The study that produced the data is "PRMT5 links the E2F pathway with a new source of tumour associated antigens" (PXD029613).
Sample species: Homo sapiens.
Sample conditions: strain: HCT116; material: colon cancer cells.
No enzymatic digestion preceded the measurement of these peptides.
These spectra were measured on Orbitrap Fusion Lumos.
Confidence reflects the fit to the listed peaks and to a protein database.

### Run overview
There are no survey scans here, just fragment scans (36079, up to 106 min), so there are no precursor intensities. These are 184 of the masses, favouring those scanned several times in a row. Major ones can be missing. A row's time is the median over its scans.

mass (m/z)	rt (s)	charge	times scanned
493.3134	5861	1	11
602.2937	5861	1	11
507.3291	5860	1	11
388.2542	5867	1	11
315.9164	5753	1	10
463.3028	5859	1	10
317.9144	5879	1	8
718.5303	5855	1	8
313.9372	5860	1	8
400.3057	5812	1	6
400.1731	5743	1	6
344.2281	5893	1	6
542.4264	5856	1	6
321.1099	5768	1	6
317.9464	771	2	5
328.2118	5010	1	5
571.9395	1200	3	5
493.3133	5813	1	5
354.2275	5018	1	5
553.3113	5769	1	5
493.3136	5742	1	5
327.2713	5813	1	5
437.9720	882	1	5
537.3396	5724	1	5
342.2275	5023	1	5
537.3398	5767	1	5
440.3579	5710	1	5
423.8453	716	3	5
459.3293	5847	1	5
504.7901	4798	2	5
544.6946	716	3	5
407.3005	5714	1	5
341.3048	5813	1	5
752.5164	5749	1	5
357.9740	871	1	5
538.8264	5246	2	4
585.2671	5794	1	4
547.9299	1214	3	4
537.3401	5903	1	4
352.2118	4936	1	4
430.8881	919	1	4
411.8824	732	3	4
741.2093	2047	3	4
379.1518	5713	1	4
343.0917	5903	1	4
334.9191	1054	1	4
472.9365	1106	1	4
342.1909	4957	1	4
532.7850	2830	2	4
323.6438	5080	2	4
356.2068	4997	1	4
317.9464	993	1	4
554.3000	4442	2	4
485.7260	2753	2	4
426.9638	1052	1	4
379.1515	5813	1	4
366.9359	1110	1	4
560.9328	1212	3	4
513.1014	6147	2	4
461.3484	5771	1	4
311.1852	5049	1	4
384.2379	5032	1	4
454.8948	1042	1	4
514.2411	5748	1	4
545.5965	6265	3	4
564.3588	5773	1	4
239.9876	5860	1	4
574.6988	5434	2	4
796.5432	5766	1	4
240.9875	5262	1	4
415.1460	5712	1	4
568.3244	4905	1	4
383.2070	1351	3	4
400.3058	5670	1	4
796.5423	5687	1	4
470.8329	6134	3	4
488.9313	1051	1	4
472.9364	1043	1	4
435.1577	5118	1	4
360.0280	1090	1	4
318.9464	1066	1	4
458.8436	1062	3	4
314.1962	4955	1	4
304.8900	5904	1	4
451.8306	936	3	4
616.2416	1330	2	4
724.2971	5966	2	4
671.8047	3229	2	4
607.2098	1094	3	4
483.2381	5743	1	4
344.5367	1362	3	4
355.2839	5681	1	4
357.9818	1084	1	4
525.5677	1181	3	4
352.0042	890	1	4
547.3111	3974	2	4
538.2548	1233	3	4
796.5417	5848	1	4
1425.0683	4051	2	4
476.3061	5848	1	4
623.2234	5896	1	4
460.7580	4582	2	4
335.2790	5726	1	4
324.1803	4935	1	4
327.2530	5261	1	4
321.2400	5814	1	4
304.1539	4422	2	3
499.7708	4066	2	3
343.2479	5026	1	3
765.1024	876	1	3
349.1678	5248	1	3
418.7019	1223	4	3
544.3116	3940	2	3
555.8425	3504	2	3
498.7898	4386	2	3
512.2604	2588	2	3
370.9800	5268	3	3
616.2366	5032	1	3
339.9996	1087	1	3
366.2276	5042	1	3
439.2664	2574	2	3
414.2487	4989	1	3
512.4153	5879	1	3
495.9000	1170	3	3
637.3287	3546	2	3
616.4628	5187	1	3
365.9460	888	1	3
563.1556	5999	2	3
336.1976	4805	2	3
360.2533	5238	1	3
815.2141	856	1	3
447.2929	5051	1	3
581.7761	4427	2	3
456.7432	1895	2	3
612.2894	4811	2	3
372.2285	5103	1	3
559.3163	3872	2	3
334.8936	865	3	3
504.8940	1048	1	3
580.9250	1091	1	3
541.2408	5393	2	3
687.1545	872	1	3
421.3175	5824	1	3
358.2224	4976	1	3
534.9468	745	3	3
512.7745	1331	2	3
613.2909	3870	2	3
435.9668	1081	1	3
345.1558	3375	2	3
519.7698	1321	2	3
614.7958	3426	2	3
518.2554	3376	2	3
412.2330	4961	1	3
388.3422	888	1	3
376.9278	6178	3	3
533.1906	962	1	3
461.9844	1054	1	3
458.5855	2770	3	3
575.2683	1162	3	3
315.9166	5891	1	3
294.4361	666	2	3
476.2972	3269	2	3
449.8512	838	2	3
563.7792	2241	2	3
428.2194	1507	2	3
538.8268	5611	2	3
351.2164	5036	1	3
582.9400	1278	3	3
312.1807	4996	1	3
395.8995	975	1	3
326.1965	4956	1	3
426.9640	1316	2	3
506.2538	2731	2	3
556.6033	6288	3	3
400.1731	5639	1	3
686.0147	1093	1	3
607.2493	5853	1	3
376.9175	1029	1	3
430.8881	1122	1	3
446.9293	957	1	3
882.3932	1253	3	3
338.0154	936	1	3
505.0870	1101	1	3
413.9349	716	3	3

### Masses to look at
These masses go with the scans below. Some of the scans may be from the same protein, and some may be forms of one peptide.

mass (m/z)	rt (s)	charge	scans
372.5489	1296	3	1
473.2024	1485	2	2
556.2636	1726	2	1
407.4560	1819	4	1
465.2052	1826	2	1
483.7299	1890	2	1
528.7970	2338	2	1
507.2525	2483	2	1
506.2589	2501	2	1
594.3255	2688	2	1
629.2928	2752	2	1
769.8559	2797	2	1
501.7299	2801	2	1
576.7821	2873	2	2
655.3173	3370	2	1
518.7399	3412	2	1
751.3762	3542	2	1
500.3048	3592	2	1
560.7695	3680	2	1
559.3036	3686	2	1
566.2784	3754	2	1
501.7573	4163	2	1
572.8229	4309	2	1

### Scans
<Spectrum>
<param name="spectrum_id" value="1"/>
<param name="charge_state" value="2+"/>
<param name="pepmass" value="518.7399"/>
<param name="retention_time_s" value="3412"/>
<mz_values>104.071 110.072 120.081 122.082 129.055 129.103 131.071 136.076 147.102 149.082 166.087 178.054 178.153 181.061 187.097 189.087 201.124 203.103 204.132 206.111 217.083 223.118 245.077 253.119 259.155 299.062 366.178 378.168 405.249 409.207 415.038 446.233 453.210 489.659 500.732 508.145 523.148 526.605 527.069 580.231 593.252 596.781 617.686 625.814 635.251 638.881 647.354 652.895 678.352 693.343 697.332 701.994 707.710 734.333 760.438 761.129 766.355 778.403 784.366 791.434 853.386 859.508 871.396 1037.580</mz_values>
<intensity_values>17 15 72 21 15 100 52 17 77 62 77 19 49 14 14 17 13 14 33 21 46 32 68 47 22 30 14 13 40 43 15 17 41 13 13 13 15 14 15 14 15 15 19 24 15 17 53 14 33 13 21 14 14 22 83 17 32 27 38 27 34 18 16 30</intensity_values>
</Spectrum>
Assigned peaks:
m/z 166.087: y1
m/z 253.119: y2
m/z 366.178: b3
m/z 453.210: b4
m/z 697.332: b6
m/z 784.366: b7
m/z 871.396: b8
m/z 766.355: b7-H2O
m/z 853.386: b8-H2O
m/z 201.124: a2
m/z 110.072: immonium H
m/z 120.081: immonium F
Peptide matches:
1. VEHSPFSSF 0.95
Source protein: Lysine-specific demethylase 3B (KDM3B, Q7LBC6)

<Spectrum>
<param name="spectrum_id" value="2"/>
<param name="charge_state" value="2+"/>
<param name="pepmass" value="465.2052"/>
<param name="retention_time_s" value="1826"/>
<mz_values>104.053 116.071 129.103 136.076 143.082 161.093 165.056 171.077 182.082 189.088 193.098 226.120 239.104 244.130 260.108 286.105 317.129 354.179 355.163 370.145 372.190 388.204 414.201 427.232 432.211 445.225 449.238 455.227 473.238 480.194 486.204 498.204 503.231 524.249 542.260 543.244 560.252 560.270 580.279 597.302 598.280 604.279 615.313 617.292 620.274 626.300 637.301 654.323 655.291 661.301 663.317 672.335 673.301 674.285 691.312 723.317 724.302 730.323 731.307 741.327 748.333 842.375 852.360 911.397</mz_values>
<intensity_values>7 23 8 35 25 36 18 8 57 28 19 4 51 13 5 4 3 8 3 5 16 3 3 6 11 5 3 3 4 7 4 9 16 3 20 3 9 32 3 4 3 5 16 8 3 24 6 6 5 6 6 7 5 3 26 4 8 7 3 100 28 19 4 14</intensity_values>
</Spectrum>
Assigned peaks:
m/z 182.082: y1
m/z 239.104: y2
m/z 370.145: y3
m/z 498.204: y4
m/z 626.300: y5
m/z 741.327: y6
m/z 842.375: y7
m/z 189.088: b2
m/z 432.211: b4
m/z 560.270: b5
m/z 691.312: b6
m/z 748.333: b7
m/z 480.194: y4-H2O
m/z 723.317: y6-H2O
m/z 724.302: y6-NH3
m/z 171.077: b2-H2O
m/z 286.105: b3-H2O
m/z 414.201: b4-H2O
m/z 542.260: b5-H2O
m/z 543.244: b5-NH3
m/z 673.301: b6-H2O
m/z 674.285: b6-NH3
m/z 730.323: b7-H2O
m/z 731.307: b7-NH3
m/z 161.093: a2
m/z 663.317: a6
m/z 244.130: internal DK
m/z 260.108: internal QM
m/z 317.129: internal QMG
m/z 372.190: internal DKQ
m/z 388.204: internal KQM
m/z 445.225: internal KQMG
m/z 473.238: internal TDKQ
m/z 503.231: internal DKQM
m/z 104.053: immonium M
m/z 136.076: immonium Y
Peptide matches:
1. STDKQMGY 0.99
Source protein: Eukaryotic translation initiation factor 3 subunit I (EIF3I, Q13347)

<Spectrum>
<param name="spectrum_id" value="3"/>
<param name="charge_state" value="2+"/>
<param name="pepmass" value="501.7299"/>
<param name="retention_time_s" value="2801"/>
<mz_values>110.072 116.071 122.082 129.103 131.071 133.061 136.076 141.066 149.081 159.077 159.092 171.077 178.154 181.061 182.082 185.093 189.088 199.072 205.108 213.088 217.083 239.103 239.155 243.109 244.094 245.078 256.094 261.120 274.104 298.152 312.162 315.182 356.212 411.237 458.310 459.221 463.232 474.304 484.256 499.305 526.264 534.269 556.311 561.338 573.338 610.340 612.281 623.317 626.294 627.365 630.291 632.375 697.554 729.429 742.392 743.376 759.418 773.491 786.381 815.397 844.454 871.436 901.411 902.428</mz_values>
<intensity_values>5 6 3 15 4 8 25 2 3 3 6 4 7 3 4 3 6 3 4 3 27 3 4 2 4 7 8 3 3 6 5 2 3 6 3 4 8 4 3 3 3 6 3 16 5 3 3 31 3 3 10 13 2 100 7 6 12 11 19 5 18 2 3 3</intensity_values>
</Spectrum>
Assigned peaks:
m/z 298.152: y3
m/z 411.237: y4
m/z 526.264: y5
m/z 623.317: y6
m/z 312.162: y6 2+
m/z 786.381: y7
m/z 901.411: y8
m/z 217.083: b2
m/z 199.072: b2-H2O
m/z 189.088: a2
m/z 463.232: internal PDIH
m/z 534.269: internal PDIHA
m/z 110.072: immonium H
m/z 136.076: immonium Y
Peptide matches:
1. TDYPDIHAA 0.99
Source protein: Kinetochore-associated protein 1 (KNTC1, P50748)
Likely co-fragmented peptide: DEWKAIQN, charge 2, m/z 502.25; its peaks: y1 133.061, b2 245.078, y2 261.120, y5 573.338, b5 630.291, b6 743.376, y6 759.418, b7 871.436

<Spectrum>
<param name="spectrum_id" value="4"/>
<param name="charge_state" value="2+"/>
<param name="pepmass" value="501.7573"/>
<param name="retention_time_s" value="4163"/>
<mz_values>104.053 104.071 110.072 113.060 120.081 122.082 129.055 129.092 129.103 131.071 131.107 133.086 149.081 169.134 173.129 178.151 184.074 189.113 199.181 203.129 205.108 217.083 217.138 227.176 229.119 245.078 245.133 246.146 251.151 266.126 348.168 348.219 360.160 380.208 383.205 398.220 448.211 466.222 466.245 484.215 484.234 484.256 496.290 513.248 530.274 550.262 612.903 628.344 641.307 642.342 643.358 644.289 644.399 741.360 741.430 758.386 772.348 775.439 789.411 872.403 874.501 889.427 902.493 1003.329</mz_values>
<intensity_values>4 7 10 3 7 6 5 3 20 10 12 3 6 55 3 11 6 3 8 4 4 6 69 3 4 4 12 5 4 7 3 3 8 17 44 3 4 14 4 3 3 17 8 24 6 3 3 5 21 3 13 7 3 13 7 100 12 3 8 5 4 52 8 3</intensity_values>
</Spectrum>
Assigned peaks:
m/z 246.146: y2
m/z 383.205: y3
m/z 496.290: y4
m/z 643.358: y5
m/z 758.386: y6
m/z 889.427: y7
m/z 245.133: b2
m/z 360.160: b3
m/z 229.119: y2-NH3
m/z 741.360: y6-NH3
m/z 872.403: y7-NH3
m/z 217.138: a2
m/z 251.151: internal IH
m/z 266.126: internal HQ
m/z 398.220: internal FIH
m/z 513.248: internal DFIH
m/z 104.053: immonium M
m/z 110.072: immonium H
m/z 120.081: immonium F
Peptide matches:
1. LMDFIHQV 0.99
Source protein: Nuclear pore complex protein Nup133 (NUP133, Q8WUM0)

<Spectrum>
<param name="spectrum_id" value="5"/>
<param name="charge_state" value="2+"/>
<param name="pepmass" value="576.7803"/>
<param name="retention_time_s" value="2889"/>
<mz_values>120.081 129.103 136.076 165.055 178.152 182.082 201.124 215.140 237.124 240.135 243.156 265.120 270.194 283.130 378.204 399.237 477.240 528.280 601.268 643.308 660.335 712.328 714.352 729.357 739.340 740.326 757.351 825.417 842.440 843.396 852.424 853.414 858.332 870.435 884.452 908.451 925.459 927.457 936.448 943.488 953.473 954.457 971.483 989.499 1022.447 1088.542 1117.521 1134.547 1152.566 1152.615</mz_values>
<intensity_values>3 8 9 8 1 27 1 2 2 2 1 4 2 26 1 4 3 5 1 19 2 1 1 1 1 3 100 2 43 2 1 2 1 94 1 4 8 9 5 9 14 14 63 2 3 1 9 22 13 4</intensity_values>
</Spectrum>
Assigned peaks:
m/z 182.082: y1
m/z 283.130: y2
m/z 270.194: b2
m/z 399.237: b3
m/z 528.280: b4
m/z 643.308: b5
m/z 757.351: b6
m/z 870.435: b7
m/z 971.483: b8
m/z 265.120: y2-H2O
m/z 378.204: y3-H2O
m/z 739.340: b6-H2O
m/z 740.326: b6-NH3
m/z 852.424: b7-H2O
m/z 853.414: b7-NH3
m/z 953.473: b8-H2O
m/z 954.457: b8-NH3
m/z 477.240: b8-H2O 2+
m/z 729.357: a6
m/z 842.440: a7
m/z 943.488: a8
m/z 1152.566: prec
m/z 215.140: internal LT
m/z 136.076: immonium Y
Peptide matches:
1. RIEEDNLTY 0.99
Source protein: CDK5 regulatory subunit-associated protein 2 (CDK5RAP2, Q96SN8)

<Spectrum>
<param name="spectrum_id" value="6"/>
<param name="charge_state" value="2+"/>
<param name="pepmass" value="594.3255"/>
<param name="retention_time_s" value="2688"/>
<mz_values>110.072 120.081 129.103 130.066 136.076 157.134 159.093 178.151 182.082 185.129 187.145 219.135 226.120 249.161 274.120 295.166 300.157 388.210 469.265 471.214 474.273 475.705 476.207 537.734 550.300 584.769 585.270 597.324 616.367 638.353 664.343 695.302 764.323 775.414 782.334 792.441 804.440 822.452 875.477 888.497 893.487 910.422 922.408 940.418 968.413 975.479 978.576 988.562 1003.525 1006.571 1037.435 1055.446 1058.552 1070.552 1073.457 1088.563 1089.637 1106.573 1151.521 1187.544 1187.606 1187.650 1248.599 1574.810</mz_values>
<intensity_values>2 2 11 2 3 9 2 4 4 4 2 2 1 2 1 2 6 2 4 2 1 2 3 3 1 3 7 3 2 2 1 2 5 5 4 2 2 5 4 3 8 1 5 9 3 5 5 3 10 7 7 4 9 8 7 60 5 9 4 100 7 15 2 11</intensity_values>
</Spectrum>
Assigned peaks:
m/z 182.082: y1
m/z 295.166: y2
m/z 638.353: y5
m/z 775.414: y6
m/z 388.210: y6 2+
m/z 888.497: y7
m/z 1003.525: y8
m/z 185.129: b2
m/z 300.157: b3
m/z 550.300: b5
m/z 664.343: b6
m/z 792.441: b7
m/z 893.487: b8
m/z 1006.571: b9
m/z 875.477: b8-H2O
m/z 988.562: b9-H2O
m/z 157.134: a2
m/z 978.576: a9
m/z 1187.650: prec
m/z 110.072: immonium H
m/z 136.076: immonium Y
Peptide matches:
1. AIDIHNKTLY 0.99
Source protein: Ergosterol biosynthetic protein 28 homolog (ERG28, Q9UKR5)

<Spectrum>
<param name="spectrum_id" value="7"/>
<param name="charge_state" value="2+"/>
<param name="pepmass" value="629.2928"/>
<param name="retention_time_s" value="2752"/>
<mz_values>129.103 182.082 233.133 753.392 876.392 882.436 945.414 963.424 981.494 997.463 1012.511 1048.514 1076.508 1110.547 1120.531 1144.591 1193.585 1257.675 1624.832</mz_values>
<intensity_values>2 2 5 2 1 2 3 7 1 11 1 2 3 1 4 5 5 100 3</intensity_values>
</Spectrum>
Assigned peaks:
m/z 182.082: y1
m/z 753.392: y6
m/z 882.436: y7
m/z 997.463: y8
m/z 1110.547: y9
m/z 876.392: b7
m/z 963.424: b8
m/z 1076.508: b9
m/z 945.414: b8-H2O
m/z 1012.511: b9-CH4SO
m/z 233.133: a2
m/z 1048.514: a9
Peptide matches:
1. M[+15.9949]IDETRNSLY 0.99
Source protein: MICOS complex subunit MIC60 (IMMT, Q16891)

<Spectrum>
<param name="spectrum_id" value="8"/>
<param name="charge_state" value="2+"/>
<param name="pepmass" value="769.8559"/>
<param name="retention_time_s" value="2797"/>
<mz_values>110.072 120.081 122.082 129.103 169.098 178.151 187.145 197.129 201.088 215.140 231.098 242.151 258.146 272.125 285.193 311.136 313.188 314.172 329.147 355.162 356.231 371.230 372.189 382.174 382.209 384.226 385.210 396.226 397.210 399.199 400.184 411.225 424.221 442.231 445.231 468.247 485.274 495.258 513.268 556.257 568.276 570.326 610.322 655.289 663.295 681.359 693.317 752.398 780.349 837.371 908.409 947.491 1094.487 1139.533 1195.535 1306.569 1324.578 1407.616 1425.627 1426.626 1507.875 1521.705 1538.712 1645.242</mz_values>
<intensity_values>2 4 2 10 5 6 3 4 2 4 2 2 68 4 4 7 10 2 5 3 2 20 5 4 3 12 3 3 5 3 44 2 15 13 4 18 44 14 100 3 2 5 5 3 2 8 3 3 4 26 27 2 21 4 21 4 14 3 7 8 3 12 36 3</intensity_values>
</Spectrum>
Assigned peaks:
m/z 556.257: y4
m/z 693.317: y5
m/z 780.349: y6
m/z 837.371: y7
m/z 908.409: y8
m/z 1094.487: y9
m/z 1195.535: y10
m/z 1324.578: y11
m/z 1425.627: y12
m/z 215.140: b2
m/z 445.231: b4
m/z 1306.569: y11-H2O
m/z 1407.616: y12-H2O
m/z 197.129: b2-H2O
m/z 187.145: a2
m/z 1538.712: prec
m/z 110.072: immonium H
m/z 1426.626: y12 isotope
Peptide matches:
1. LTETWAGSHSMRY 0.99
Source protein: HLA class I histocompatibility antigen, B alpha chain (HLA-B, P01889) (or a close relative)

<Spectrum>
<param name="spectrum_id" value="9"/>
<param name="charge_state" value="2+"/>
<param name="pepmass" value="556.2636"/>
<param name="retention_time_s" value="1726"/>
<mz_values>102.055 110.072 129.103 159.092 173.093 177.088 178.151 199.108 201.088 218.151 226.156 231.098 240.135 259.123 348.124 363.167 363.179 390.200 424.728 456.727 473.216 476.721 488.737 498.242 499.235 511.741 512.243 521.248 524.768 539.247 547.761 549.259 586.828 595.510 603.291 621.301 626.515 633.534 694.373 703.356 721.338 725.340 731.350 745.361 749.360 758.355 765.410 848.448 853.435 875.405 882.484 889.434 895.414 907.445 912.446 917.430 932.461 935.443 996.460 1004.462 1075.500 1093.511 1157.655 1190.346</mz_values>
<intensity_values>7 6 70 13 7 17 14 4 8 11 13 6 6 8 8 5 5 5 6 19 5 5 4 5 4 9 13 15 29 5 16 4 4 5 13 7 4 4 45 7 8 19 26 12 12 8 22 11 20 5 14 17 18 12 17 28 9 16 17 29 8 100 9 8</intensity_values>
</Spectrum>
Assigned peaks:
m/z 177.088: y2
m/z 363.167: y3
m/z 725.340: y6
m/z 853.435: y7
m/z 621.301: b5
m/z 749.360: b6
m/z 935.443: b7
m/z 511.741: b8 2+
m/z 473.216: y4-H2O
m/z 603.291: b5-H2O
m/z 731.350: b6-H2O
m/z 917.430: b7-H2O
m/z 1004.462: b8-H2O
m/z 102.055: a1
m/z 231.098: a2
m/z 907.445: a7
m/z 363.179: internal PHQ
m/z 549.259: internal PHQW
m/z 110.072: immonium H
m/z 159.092: immonium W
Peptide matches:
1. EEKPHQWSA 0.99
Source protein: Zinc finger protein 322 (ZNF322, Q6U7Q0)

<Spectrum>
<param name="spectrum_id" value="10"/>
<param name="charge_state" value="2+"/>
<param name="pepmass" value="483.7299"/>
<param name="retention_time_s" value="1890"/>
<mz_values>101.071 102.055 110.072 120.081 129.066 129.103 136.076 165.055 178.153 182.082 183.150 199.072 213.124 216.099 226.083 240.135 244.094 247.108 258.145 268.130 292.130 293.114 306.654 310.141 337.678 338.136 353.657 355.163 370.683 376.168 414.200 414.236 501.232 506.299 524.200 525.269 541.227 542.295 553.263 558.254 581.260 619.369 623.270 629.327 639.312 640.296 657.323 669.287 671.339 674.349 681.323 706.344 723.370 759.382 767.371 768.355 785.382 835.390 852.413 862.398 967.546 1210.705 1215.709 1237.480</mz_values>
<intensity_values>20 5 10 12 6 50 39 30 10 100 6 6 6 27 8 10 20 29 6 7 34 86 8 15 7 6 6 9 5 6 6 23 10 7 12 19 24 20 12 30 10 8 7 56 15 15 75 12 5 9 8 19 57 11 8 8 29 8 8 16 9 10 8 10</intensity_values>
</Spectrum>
Assigned peaks:
m/z 182.082: y1
m/z 310.141: y2
m/z 723.370: y6
m/z 852.413: y7
m/z 244.094: b2
m/z 501.232: b4
m/z 558.254: b5
m/z 657.323: b6
m/z 785.382: b7
m/z 292.130: y2-H2O
m/z 293.114: y2-NH3
m/z 706.344: y6-NH3
m/z 835.390: y7-NH3
m/z 226.083: b2-H2O
m/z 355.163: b3-NH3
m/z 541.227: b5-NH3
m/z 639.312: b6-H2O
m/z 640.296: b6-NH3
m/z 767.371: b7-H2O
m/z 768.355: b7-NH3
m/z 216.099: a2
m/z 629.327: a6
m/z 240.135: internal EK-H2O
m/z 258.145: internal EK
m/z 414.200: internal EGVQ
m/z 414.236: internal KEGV
m/z 101.071: immonium Q
m/z 102.055: immonium E
m/z 136.076: immonium Y
Peptide matches:
1. NEKEGVQY 0.99
Source protein: Serine incorporator 3 (SERINC3, Q13530)

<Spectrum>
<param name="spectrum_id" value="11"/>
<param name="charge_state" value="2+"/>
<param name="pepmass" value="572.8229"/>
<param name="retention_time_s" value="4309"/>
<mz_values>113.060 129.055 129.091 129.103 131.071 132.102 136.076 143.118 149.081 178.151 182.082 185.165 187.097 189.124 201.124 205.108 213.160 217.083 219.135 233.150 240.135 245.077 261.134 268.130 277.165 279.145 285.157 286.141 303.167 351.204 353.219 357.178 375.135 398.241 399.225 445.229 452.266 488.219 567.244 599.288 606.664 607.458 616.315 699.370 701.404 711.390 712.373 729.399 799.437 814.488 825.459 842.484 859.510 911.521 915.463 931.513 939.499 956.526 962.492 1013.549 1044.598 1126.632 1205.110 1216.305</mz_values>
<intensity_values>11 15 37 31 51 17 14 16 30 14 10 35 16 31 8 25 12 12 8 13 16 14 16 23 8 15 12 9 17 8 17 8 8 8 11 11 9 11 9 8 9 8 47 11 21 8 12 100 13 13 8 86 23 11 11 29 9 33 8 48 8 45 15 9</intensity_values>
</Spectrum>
Assigned peaks:
m/z 132.102: y1
m/z 189.124: y2
m/z 303.167: y3
m/z 616.315: b5
m/z 729.399: b6
m/z 842.484: b7
m/z 956.526: b8
m/z 1013.549: b9
m/z 285.157: y3-H2O
m/z 286.141: y3-NH3
m/z 398.241: y4-H2O
m/z 399.225: y4-NH3
m/z 599.288: b5-NH3
m/z 711.390: b6-H2O
m/z 712.373: b6-NH3
m/z 825.459: b7-NH3
m/z 939.499: b8-NH3
m/z 701.404: a6
m/z 814.488: a7
m/z 357.178: internal NEI
m/z 375.135: internal MNE
m/z 488.219: internal LMNE
Peptide matches:
1. KLMNEILNGI 0.99
Source protein: Multidrug resistance-associated protein 1 (ABCC1, P33527)

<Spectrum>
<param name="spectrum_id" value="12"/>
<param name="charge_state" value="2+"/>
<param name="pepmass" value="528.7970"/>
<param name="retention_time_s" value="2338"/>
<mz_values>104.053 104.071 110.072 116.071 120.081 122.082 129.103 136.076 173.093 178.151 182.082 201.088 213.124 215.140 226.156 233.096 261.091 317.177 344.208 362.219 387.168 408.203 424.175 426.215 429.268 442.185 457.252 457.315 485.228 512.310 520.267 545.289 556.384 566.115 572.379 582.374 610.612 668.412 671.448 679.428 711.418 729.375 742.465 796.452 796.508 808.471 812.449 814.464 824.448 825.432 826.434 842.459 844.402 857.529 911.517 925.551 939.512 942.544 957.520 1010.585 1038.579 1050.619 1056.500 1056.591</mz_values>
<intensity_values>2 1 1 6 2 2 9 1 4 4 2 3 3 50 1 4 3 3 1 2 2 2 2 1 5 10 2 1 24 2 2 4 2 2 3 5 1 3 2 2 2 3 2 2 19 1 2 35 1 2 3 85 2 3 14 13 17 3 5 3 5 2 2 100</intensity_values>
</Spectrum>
Assigned peaks:
m/z 215.140: y2
m/z 512.310: y5
m/z 668.412: y6
m/z 796.508: y7
m/z 925.551: y8
m/z 261.091: b2
m/z 545.289: b4
m/z 729.375: b6
m/z 842.459: b7
m/z 939.512: b8
m/z 824.448: b7-H2O
m/z 825.432: b7-NH3
m/z 233.096: a2
m/z 814.464: a7
m/z 911.517: a8
m/z 1056.591: prec
m/z 104.053: immonium M
Peptide matches:
1. MEKRPSLPV 0.99
Source protein: Uncharacterized protein KIAA0040 (KIAA0040, Q15053)

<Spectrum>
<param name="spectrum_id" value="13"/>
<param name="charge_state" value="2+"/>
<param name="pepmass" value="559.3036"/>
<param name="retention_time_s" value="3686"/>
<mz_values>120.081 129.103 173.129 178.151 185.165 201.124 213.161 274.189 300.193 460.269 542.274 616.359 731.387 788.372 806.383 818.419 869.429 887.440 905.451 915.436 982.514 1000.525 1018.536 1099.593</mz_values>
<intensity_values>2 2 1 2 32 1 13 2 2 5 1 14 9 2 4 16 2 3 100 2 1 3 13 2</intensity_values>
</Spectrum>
Assigned peaks:
m/z 274.189: y2
m/z 460.269: y3
m/z 616.359: y5
m/z 731.387: y6
m/z 818.419: y7
m/z 905.451: y8
m/z 1018.536: y9
m/z 213.161: b2
m/z 300.193: b3
m/z 1000.525: b9
m/z 887.440: y8-H2O
m/z 982.514: b9-H2O
m/z 185.165: a2
m/z 173.129: internal LS-CO
m/z 201.124: internal LS
Peptide matches:
1. VLSSDGVWRV 0.99
Source protein: Protein misato homolog 1 (MSTO1, Q9BUK6)

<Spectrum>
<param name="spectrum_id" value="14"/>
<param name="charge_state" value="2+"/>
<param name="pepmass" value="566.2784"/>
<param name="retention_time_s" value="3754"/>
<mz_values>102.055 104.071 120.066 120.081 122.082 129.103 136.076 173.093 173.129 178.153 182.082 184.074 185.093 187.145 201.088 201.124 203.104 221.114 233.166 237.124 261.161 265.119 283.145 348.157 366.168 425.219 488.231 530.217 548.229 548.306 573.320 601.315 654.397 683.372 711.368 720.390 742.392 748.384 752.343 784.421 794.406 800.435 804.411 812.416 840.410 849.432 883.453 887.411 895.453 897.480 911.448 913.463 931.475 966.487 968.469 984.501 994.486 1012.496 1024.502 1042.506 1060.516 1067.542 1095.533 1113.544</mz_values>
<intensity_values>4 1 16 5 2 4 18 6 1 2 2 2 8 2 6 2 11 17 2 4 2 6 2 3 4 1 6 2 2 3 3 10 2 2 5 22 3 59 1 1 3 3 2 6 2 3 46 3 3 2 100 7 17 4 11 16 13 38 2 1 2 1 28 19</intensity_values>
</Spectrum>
Assigned peaks:
m/z 120.066: y1
m/z 221.114: y2
m/z 800.435: y6
m/z 931.475: y7
m/z 1060.516: y8
m/z 201.088: b2
m/z 488.231: b4
m/z 601.315: b5
m/z 748.384: b6
m/z 911.448: b7
m/z 1012.496: b8
m/z 102.055: y1-H2O
m/z 203.104: y2-H2O
m/z 366.168: y3-H2O
m/z 913.463: y7-H2O
m/z 1042.506: y8-H2O
m/z 994.486: b8-H2O
m/z 173.093: a2
m/z 573.320: a5
m/z 720.390: a6
m/z 883.453: a7
m/z 984.501: a8
m/z 233.166: internal LF-CO
m/z 237.124: internal YT-CO
m/z 261.161: internal LF
m/z 265.119: internal YT
m/z 548.306: internal MRLF
m/z 120.081: immonium F
m/z 136.076: immonium Y
Peptide matches:
1. AEMRLFYTT 0.99
Source protein: Probable ATP-dependent RNA helicase DHX37 (DHX37, Q8IY37)

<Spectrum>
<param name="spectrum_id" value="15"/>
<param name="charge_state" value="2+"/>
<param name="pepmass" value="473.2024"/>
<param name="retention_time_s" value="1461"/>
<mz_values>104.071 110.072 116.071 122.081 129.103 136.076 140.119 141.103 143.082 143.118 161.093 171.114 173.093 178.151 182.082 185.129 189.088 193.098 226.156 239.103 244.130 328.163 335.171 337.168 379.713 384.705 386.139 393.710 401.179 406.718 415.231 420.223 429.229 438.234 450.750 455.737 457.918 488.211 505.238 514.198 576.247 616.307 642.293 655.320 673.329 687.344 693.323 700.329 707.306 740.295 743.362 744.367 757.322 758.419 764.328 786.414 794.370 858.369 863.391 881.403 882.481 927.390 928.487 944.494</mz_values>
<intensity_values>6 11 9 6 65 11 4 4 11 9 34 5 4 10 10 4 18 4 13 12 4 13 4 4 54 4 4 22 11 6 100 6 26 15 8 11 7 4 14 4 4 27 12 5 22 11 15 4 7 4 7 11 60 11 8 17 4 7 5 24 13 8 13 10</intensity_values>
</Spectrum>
Compared with scan 2, the neutral mass is about 15.99 Da heavier. The peaks in common include scan 2's b2, y1 and y2. Shifted by that mass: scan 2's b6 to 707.306, b7 to 764.328, y3 to 386.139, y4 to 514.198, y5 to 642.293.
Assigned peaks:
m/z 182.082: y1
m/z 239.103: y2
m/z 386.139: y3
m/z 514.198: y4
m/z 642.293: y5
m/z 757.322: y6
m/z 858.369: y7
m/z 189.088: b2
m/z 707.306: b6
m/z 764.328: b7
m/z 693.323: y6-CH4SO
m/z 740.295: y6-NH3
m/z 794.370: y7-CH4SO
m/z 700.329: b7-CH4SO
m/z 161.093: a2
m/z 136.076: immonium Y
Peptide matches:
1. STDKQM[+15.9949]GY 0.99
Source protein: Eukaryotic translation initiation factor 3 subunit I (EIF3I, Q13347)
Likely co-fragmented peptide: REDSKGLAA, charge 2, m/z 473.75; its peaks: b3 401.179, b4 488.211, b5 616.307, b6 673.329, b7 786.414

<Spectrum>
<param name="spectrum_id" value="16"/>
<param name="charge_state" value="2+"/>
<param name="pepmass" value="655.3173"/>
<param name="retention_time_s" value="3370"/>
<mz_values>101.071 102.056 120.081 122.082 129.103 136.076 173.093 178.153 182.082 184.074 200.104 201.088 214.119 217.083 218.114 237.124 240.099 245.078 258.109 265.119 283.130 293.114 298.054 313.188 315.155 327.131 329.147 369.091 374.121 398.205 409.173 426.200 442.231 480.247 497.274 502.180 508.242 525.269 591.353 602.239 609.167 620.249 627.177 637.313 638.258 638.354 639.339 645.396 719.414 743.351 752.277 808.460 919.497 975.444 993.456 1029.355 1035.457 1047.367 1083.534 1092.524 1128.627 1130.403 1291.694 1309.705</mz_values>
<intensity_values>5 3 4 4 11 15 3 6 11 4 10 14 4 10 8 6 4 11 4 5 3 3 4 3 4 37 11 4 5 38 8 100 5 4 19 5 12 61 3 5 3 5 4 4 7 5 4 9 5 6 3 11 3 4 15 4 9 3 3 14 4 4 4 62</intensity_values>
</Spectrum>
Assigned peaks:
m/z 218.114: y2
m/z 645.396: y6
m/z 808.460: y7
m/z 245.078: b2
m/z 374.121: b3
m/z 502.180: b4
m/z 752.277: b6
m/z 993.456: b8
m/z 1092.524: b9
m/z 200.104: y2-H2O
m/z 201.088: y2-NH3
m/z 919.497: y8-NH3
m/z 975.444: b8-H2O
m/z 217.083: a2
m/z 101.071: immonium Q
m/z 102.056: immonium E
m/z 136.076: immonium Y
Peptide matches:
1. DEEQYSKLVQA 0.99
Source protein: DNA polymerase alpha catalytic subunit (POLA1, P09884)

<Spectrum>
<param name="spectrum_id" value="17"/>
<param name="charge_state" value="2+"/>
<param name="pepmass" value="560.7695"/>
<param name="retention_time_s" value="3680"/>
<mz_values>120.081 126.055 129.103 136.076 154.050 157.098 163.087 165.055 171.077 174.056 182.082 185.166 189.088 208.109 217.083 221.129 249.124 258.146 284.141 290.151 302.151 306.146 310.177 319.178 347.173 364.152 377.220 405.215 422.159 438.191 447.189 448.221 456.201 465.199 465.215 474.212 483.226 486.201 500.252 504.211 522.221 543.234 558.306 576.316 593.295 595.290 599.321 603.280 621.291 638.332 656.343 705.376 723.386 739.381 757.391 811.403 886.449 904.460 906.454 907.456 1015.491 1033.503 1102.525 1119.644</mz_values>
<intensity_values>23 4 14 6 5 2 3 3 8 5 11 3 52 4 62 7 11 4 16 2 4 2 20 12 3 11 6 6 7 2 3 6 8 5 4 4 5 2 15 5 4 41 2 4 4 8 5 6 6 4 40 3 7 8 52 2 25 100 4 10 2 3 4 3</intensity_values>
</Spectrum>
Assigned peaks:
m/z 182.082: y1
m/z 310.177: y2
m/z 757.391: y6
m/z 904.460: y7
m/z 1033.503: y8
m/z 217.083: b2
m/z 364.152: b3
m/z 465.199: y4-NH3
m/z 593.295: y5-NH3
m/z 739.381: y6-H2O
m/z 886.449: y7-H2O
m/z 1015.491: y8-H2O
m/z 189.088: a2
m/z 448.221: internal FKDG
m/z 120.081: immonium F
m/z 136.076: immonium Y
Peptide matches:
1. SEFFKDGKY 0.99
Source protein: Enolase 1 (ENO1, P00924, Saccharomyces cerevisiae), a common contaminant

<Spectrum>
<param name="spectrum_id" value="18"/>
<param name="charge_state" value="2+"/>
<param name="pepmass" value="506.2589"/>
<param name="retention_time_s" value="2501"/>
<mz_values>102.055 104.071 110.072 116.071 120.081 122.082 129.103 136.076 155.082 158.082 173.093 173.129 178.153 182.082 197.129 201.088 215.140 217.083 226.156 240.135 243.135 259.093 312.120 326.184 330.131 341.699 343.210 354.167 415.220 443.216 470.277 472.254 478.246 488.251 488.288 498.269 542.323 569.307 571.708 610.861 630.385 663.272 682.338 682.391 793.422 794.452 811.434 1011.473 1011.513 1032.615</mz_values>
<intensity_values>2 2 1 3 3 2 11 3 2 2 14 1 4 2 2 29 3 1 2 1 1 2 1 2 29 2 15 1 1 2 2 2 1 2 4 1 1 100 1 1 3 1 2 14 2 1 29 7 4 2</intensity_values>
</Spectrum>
Assigned peaks:
m/z 116.071: y1
m/z 569.307: y5
m/z 682.391: y6
m/z 341.699: y6 2+
m/z 811.434: y7
m/z 201.088: b2
m/z 330.131: b3
m/z 443.216: b4
m/z 793.422: y7-H2O
m/z 312.120: b3-H2O
m/z 173.093: a2
m/z 415.220: a4
m/z 1011.513: prec
m/z 215.140: internal EL-CO
m/z 243.135: internal EL
m/z 259.093: internal EE
m/z 102.055: immonium E
Peptide matches:
1. AEELEAPRP 0.95
Source protein: Anoctamin-8 (ANO8, Q9HCE9)

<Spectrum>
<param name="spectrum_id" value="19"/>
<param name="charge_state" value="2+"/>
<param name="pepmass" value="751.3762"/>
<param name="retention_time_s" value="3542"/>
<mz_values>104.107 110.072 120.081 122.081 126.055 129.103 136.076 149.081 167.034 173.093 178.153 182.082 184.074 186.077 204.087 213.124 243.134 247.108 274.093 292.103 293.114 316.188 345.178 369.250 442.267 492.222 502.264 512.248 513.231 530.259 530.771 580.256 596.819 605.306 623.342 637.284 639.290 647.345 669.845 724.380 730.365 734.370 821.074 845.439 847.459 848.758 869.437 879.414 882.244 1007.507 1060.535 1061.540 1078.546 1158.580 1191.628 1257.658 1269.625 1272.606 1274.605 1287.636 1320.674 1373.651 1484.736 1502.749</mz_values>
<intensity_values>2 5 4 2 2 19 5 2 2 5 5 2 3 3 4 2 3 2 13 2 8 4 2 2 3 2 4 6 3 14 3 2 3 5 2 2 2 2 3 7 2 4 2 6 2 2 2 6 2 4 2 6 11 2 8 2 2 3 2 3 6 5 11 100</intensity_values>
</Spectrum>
Assigned peaks:
m/z 182.082: y1
m/z 623.342: y5
m/z 1272.606: y10
m/z 1373.651: y11
m/z 345.178: b3
m/z 637.284: b5
m/z 879.414: b7
m/z 1007.507: b8
m/z 1078.546: b9
m/z 1191.628: b10
m/z 1320.674: b11
m/z 293.114: y2-H2O
m/z 734.370: y6-H2O
m/z 847.459: y7-H2O
m/z 213.124: b2-NH3
m/z 1060.535: b9-H2O
m/z 530.771: b9-H2O 2+
m/z 442.267: internal LEKA
m/z 136.076: immonium Y
Peptide matches:
1. KTDEYLEKALEY 0.99
Source protein: Sphingomyelin phosphodiesterase 4 (SMPD4, Q9NXE4)

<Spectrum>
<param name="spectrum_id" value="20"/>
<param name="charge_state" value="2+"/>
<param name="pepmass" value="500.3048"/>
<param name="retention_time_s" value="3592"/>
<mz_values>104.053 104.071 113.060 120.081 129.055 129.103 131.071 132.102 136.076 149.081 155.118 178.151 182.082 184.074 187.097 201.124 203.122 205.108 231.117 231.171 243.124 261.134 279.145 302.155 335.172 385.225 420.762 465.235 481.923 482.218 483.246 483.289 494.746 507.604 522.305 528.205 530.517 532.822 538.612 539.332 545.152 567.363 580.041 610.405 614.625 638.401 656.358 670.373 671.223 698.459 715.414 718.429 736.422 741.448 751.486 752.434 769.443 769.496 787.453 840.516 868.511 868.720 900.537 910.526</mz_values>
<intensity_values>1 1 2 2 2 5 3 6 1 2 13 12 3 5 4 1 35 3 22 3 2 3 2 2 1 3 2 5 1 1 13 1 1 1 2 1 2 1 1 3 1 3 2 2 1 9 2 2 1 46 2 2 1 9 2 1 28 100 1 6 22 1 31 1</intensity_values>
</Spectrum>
Assigned peaks:
m/z 132.102: y1
m/z 231.171: y2
m/z 698.459: y6
m/z 769.496: y7
m/z 900.537: y8
m/z 231.117: b2
m/z 302.155: b3
m/z 656.358: b6
m/z 769.443: b7
m/z 385.225: b7 2+
m/z 868.511: b8
m/z 751.486: y7-H2O
m/z 203.122: a2
m/z 741.448: a7
m/z 840.516: a8
m/z 567.363: internal PRTLV
m/z 104.053: immonium M
Peptide matches:
1. VMAPRTLVL 0.65
2. VMAPRTVLL 0.10
These differ by one swap of neighbours.

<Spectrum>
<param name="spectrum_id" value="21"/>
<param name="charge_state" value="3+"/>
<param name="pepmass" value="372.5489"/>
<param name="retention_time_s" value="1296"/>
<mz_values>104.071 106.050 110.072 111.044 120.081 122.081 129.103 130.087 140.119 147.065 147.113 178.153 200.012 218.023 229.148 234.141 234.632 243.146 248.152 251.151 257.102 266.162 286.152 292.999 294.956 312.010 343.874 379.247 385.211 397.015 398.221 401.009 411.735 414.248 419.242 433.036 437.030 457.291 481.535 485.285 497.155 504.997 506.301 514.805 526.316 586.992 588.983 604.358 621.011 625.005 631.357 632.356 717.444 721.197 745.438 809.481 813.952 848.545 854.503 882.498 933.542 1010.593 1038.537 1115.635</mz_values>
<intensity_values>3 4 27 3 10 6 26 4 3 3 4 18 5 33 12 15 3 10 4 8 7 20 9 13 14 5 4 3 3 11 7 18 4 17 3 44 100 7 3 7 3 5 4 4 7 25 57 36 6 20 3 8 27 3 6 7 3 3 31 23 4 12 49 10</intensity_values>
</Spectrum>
Assigned peaks:
m/z 106.050: y1
m/z 631.357: y5
m/z 286.152: b2
m/z 414.248: b3
m/z 485.285: b4
m/z 243.146: b4 2+
m/z 632.356: b5
m/z 745.438: b6
m/z 882.498: b7
m/z 1010.593: b8
m/z 234.632: b4-NH3 2+
m/z 457.291: a4
m/z 604.358: a5
m/z 717.444: a6
m/z 854.503: a7
m/z 1115.635: prec
m/z 110.072: immonium H
m/z 120.081: immonium F
Peptide matches:
1. REKAFIHKS 0.99
Source protein: Zinc finger protein 551 (ZNF551, Q7Z340)

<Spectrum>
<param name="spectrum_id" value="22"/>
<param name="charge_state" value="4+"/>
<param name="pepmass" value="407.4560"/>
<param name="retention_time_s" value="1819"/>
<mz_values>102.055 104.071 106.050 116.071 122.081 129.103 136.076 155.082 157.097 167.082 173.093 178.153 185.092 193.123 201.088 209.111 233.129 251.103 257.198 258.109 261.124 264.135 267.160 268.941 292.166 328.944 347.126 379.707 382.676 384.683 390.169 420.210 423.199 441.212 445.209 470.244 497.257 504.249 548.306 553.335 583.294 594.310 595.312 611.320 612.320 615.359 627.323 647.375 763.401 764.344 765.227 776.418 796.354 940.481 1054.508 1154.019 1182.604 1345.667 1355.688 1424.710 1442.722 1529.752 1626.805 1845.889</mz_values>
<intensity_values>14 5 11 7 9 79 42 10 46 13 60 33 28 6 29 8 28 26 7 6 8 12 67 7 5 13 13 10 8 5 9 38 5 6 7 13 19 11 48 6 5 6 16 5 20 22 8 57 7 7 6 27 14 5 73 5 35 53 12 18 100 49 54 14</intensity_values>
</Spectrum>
Assigned peaks:
m/z 106.050: y1
m/z 420.210: y4
m/z 548.306: y5
m/z 647.375: y6
m/z 776.418: y7
m/z 470.244: y8 2+
m/z 1054.508: y9
m/z 1182.604: y10
m/z 1345.667: y11
m/z 1442.722: y12
m/z 1529.752: y13
m/z 185.092: b2
m/z 445.209: b4
m/z 379.707: y7-H2O 2+
m/z 583.294: y10-NH3 2+
m/z 1424.710: y12-H2O
m/z 167.082: b2-H2O
m/z 264.135: b3-H2O
m/z 157.097: a2
m/z 1626.805: prec
m/z 233.129: internal PY-CO
m/z 257.198: internal KK
m/z 261.124: internal PY
m/z 292.166: internal YK
m/z 504.249: internal PYKD
m/z 796.354: internal PYKDYE
m/z 102.055: immonium E
m/z 136.076: immonium Y
Peptide matches:
1. PSPYKDYEVKKEGS 0.99
Source protein: Retinoic acid-induced protein 3 (GPRC5A, Q8NFJ5)

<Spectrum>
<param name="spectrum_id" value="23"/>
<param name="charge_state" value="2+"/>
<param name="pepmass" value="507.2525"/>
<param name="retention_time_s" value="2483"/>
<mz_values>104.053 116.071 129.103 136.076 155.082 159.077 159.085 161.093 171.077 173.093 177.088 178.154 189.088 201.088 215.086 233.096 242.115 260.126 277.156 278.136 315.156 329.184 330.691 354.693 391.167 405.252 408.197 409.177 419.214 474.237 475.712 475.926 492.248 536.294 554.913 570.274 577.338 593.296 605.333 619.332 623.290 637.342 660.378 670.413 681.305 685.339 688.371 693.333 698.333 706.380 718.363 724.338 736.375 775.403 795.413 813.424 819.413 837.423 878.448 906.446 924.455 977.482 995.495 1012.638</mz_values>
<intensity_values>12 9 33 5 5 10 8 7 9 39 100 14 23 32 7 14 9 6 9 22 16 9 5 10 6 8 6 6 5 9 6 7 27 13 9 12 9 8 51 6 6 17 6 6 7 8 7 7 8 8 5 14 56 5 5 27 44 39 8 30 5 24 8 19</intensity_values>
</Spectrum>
Assigned peaks:
m/z 177.088: y2
m/z 278.136: y3
m/z 409.177: y4
m/z 813.424: y7
m/z 201.088: b2
m/z 329.184: b3
m/z 492.248: b4
m/z 605.333: b5
m/z 736.375: b6
m/z 837.423: b7
m/z 419.214: b7 2+
m/z 924.455: b8
m/z 159.077: y2-H2O
m/z 260.126: y3-H2O
m/z 391.167: y4-H2O
m/z 795.413: y7-H2O
m/z 474.237: b4-H2O
m/z 718.363: b6-H2O
m/z 819.413: b7-H2O
m/z 906.446: b8-H2O
m/z 173.093: a2
m/z 577.338: a5
m/z 161.093: internal TS-CO
m/z 171.077: internal TS-H2O
m/z 189.088: internal TS
m/z 215.086: internal MT-H2O
m/z 233.096: internal MT
m/z 277.156: internal YI
m/z 405.252: internal KYI
m/z 408.197: internal YIM
m/z 536.294: internal KYIM
m/z 104.053: immonium M
m/z 136.076: immonium Y
Peptide matches:
1. AEKYIMTSA 0.99
Source protein: Intraflagellar transport protein 88 homolog (IFT88, Q13099)

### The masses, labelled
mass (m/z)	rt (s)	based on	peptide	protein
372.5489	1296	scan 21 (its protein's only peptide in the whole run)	REKAFIHKS	ZNF551 (rests on one peptide)
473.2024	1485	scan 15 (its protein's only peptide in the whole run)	STDKQM[+15.9949]GY	EIF3I (rests on one peptide)
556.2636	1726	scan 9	EEKPHQWSA	ZNF322
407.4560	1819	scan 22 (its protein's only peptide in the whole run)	PSPYKDYEVKKEGS	GPRC5A (rests on one peptide)
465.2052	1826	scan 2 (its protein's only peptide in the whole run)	STDKQMGY	EIF3I (rests on one peptide)
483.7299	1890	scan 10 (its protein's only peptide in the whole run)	NEKEGVQY	SERINC3 (rests on one peptide)
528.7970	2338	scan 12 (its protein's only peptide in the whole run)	MEKRPSLPV	KIAA0040 (rests on one peptide)
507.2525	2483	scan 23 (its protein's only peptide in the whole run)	AEKYIMTSA	IFT88 (rests on one peptide)
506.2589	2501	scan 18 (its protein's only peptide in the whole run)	AEELEAPRP	ANO8 (rests on one peptide)
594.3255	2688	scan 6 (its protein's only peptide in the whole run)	AIDIHNKTLY	ERG28 (rests on one peptide)
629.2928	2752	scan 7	M[+15.9949]IDETRNSLY	IMMT
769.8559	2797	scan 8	LTETWAGSHSMRY	HLA-B (or a close relative)
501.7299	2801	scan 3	TDYPDIHAA	KNTC1
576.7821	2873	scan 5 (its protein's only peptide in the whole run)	RIEEDNLTY	CDK5RAP2 (rests on one peptide)
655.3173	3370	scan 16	DEEQYSKLVQA	POLA1
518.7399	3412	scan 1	VEHSPFSSF	KDM3B
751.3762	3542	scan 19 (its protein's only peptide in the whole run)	KTDEYLEKALEY	SMPD4 (rests on one peptide)
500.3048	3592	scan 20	VMAPRTLVL (uncertain)	-
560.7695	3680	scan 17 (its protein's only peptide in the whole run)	SEFFKDGKY	ENO1 of Saccharomyces cerevisiae, a contaminant (rests on one peptide)
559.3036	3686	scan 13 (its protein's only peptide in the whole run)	VLSSDGVWRV	MSTO1 (rests on one peptide)
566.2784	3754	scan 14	AEMRLFYTT	DHX37
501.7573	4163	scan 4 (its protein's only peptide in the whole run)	LMDFIHQV	NUP133 (rests on one peptide)
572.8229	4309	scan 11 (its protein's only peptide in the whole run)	KLMNEILNGI	ABCC1 (rests on one peptide)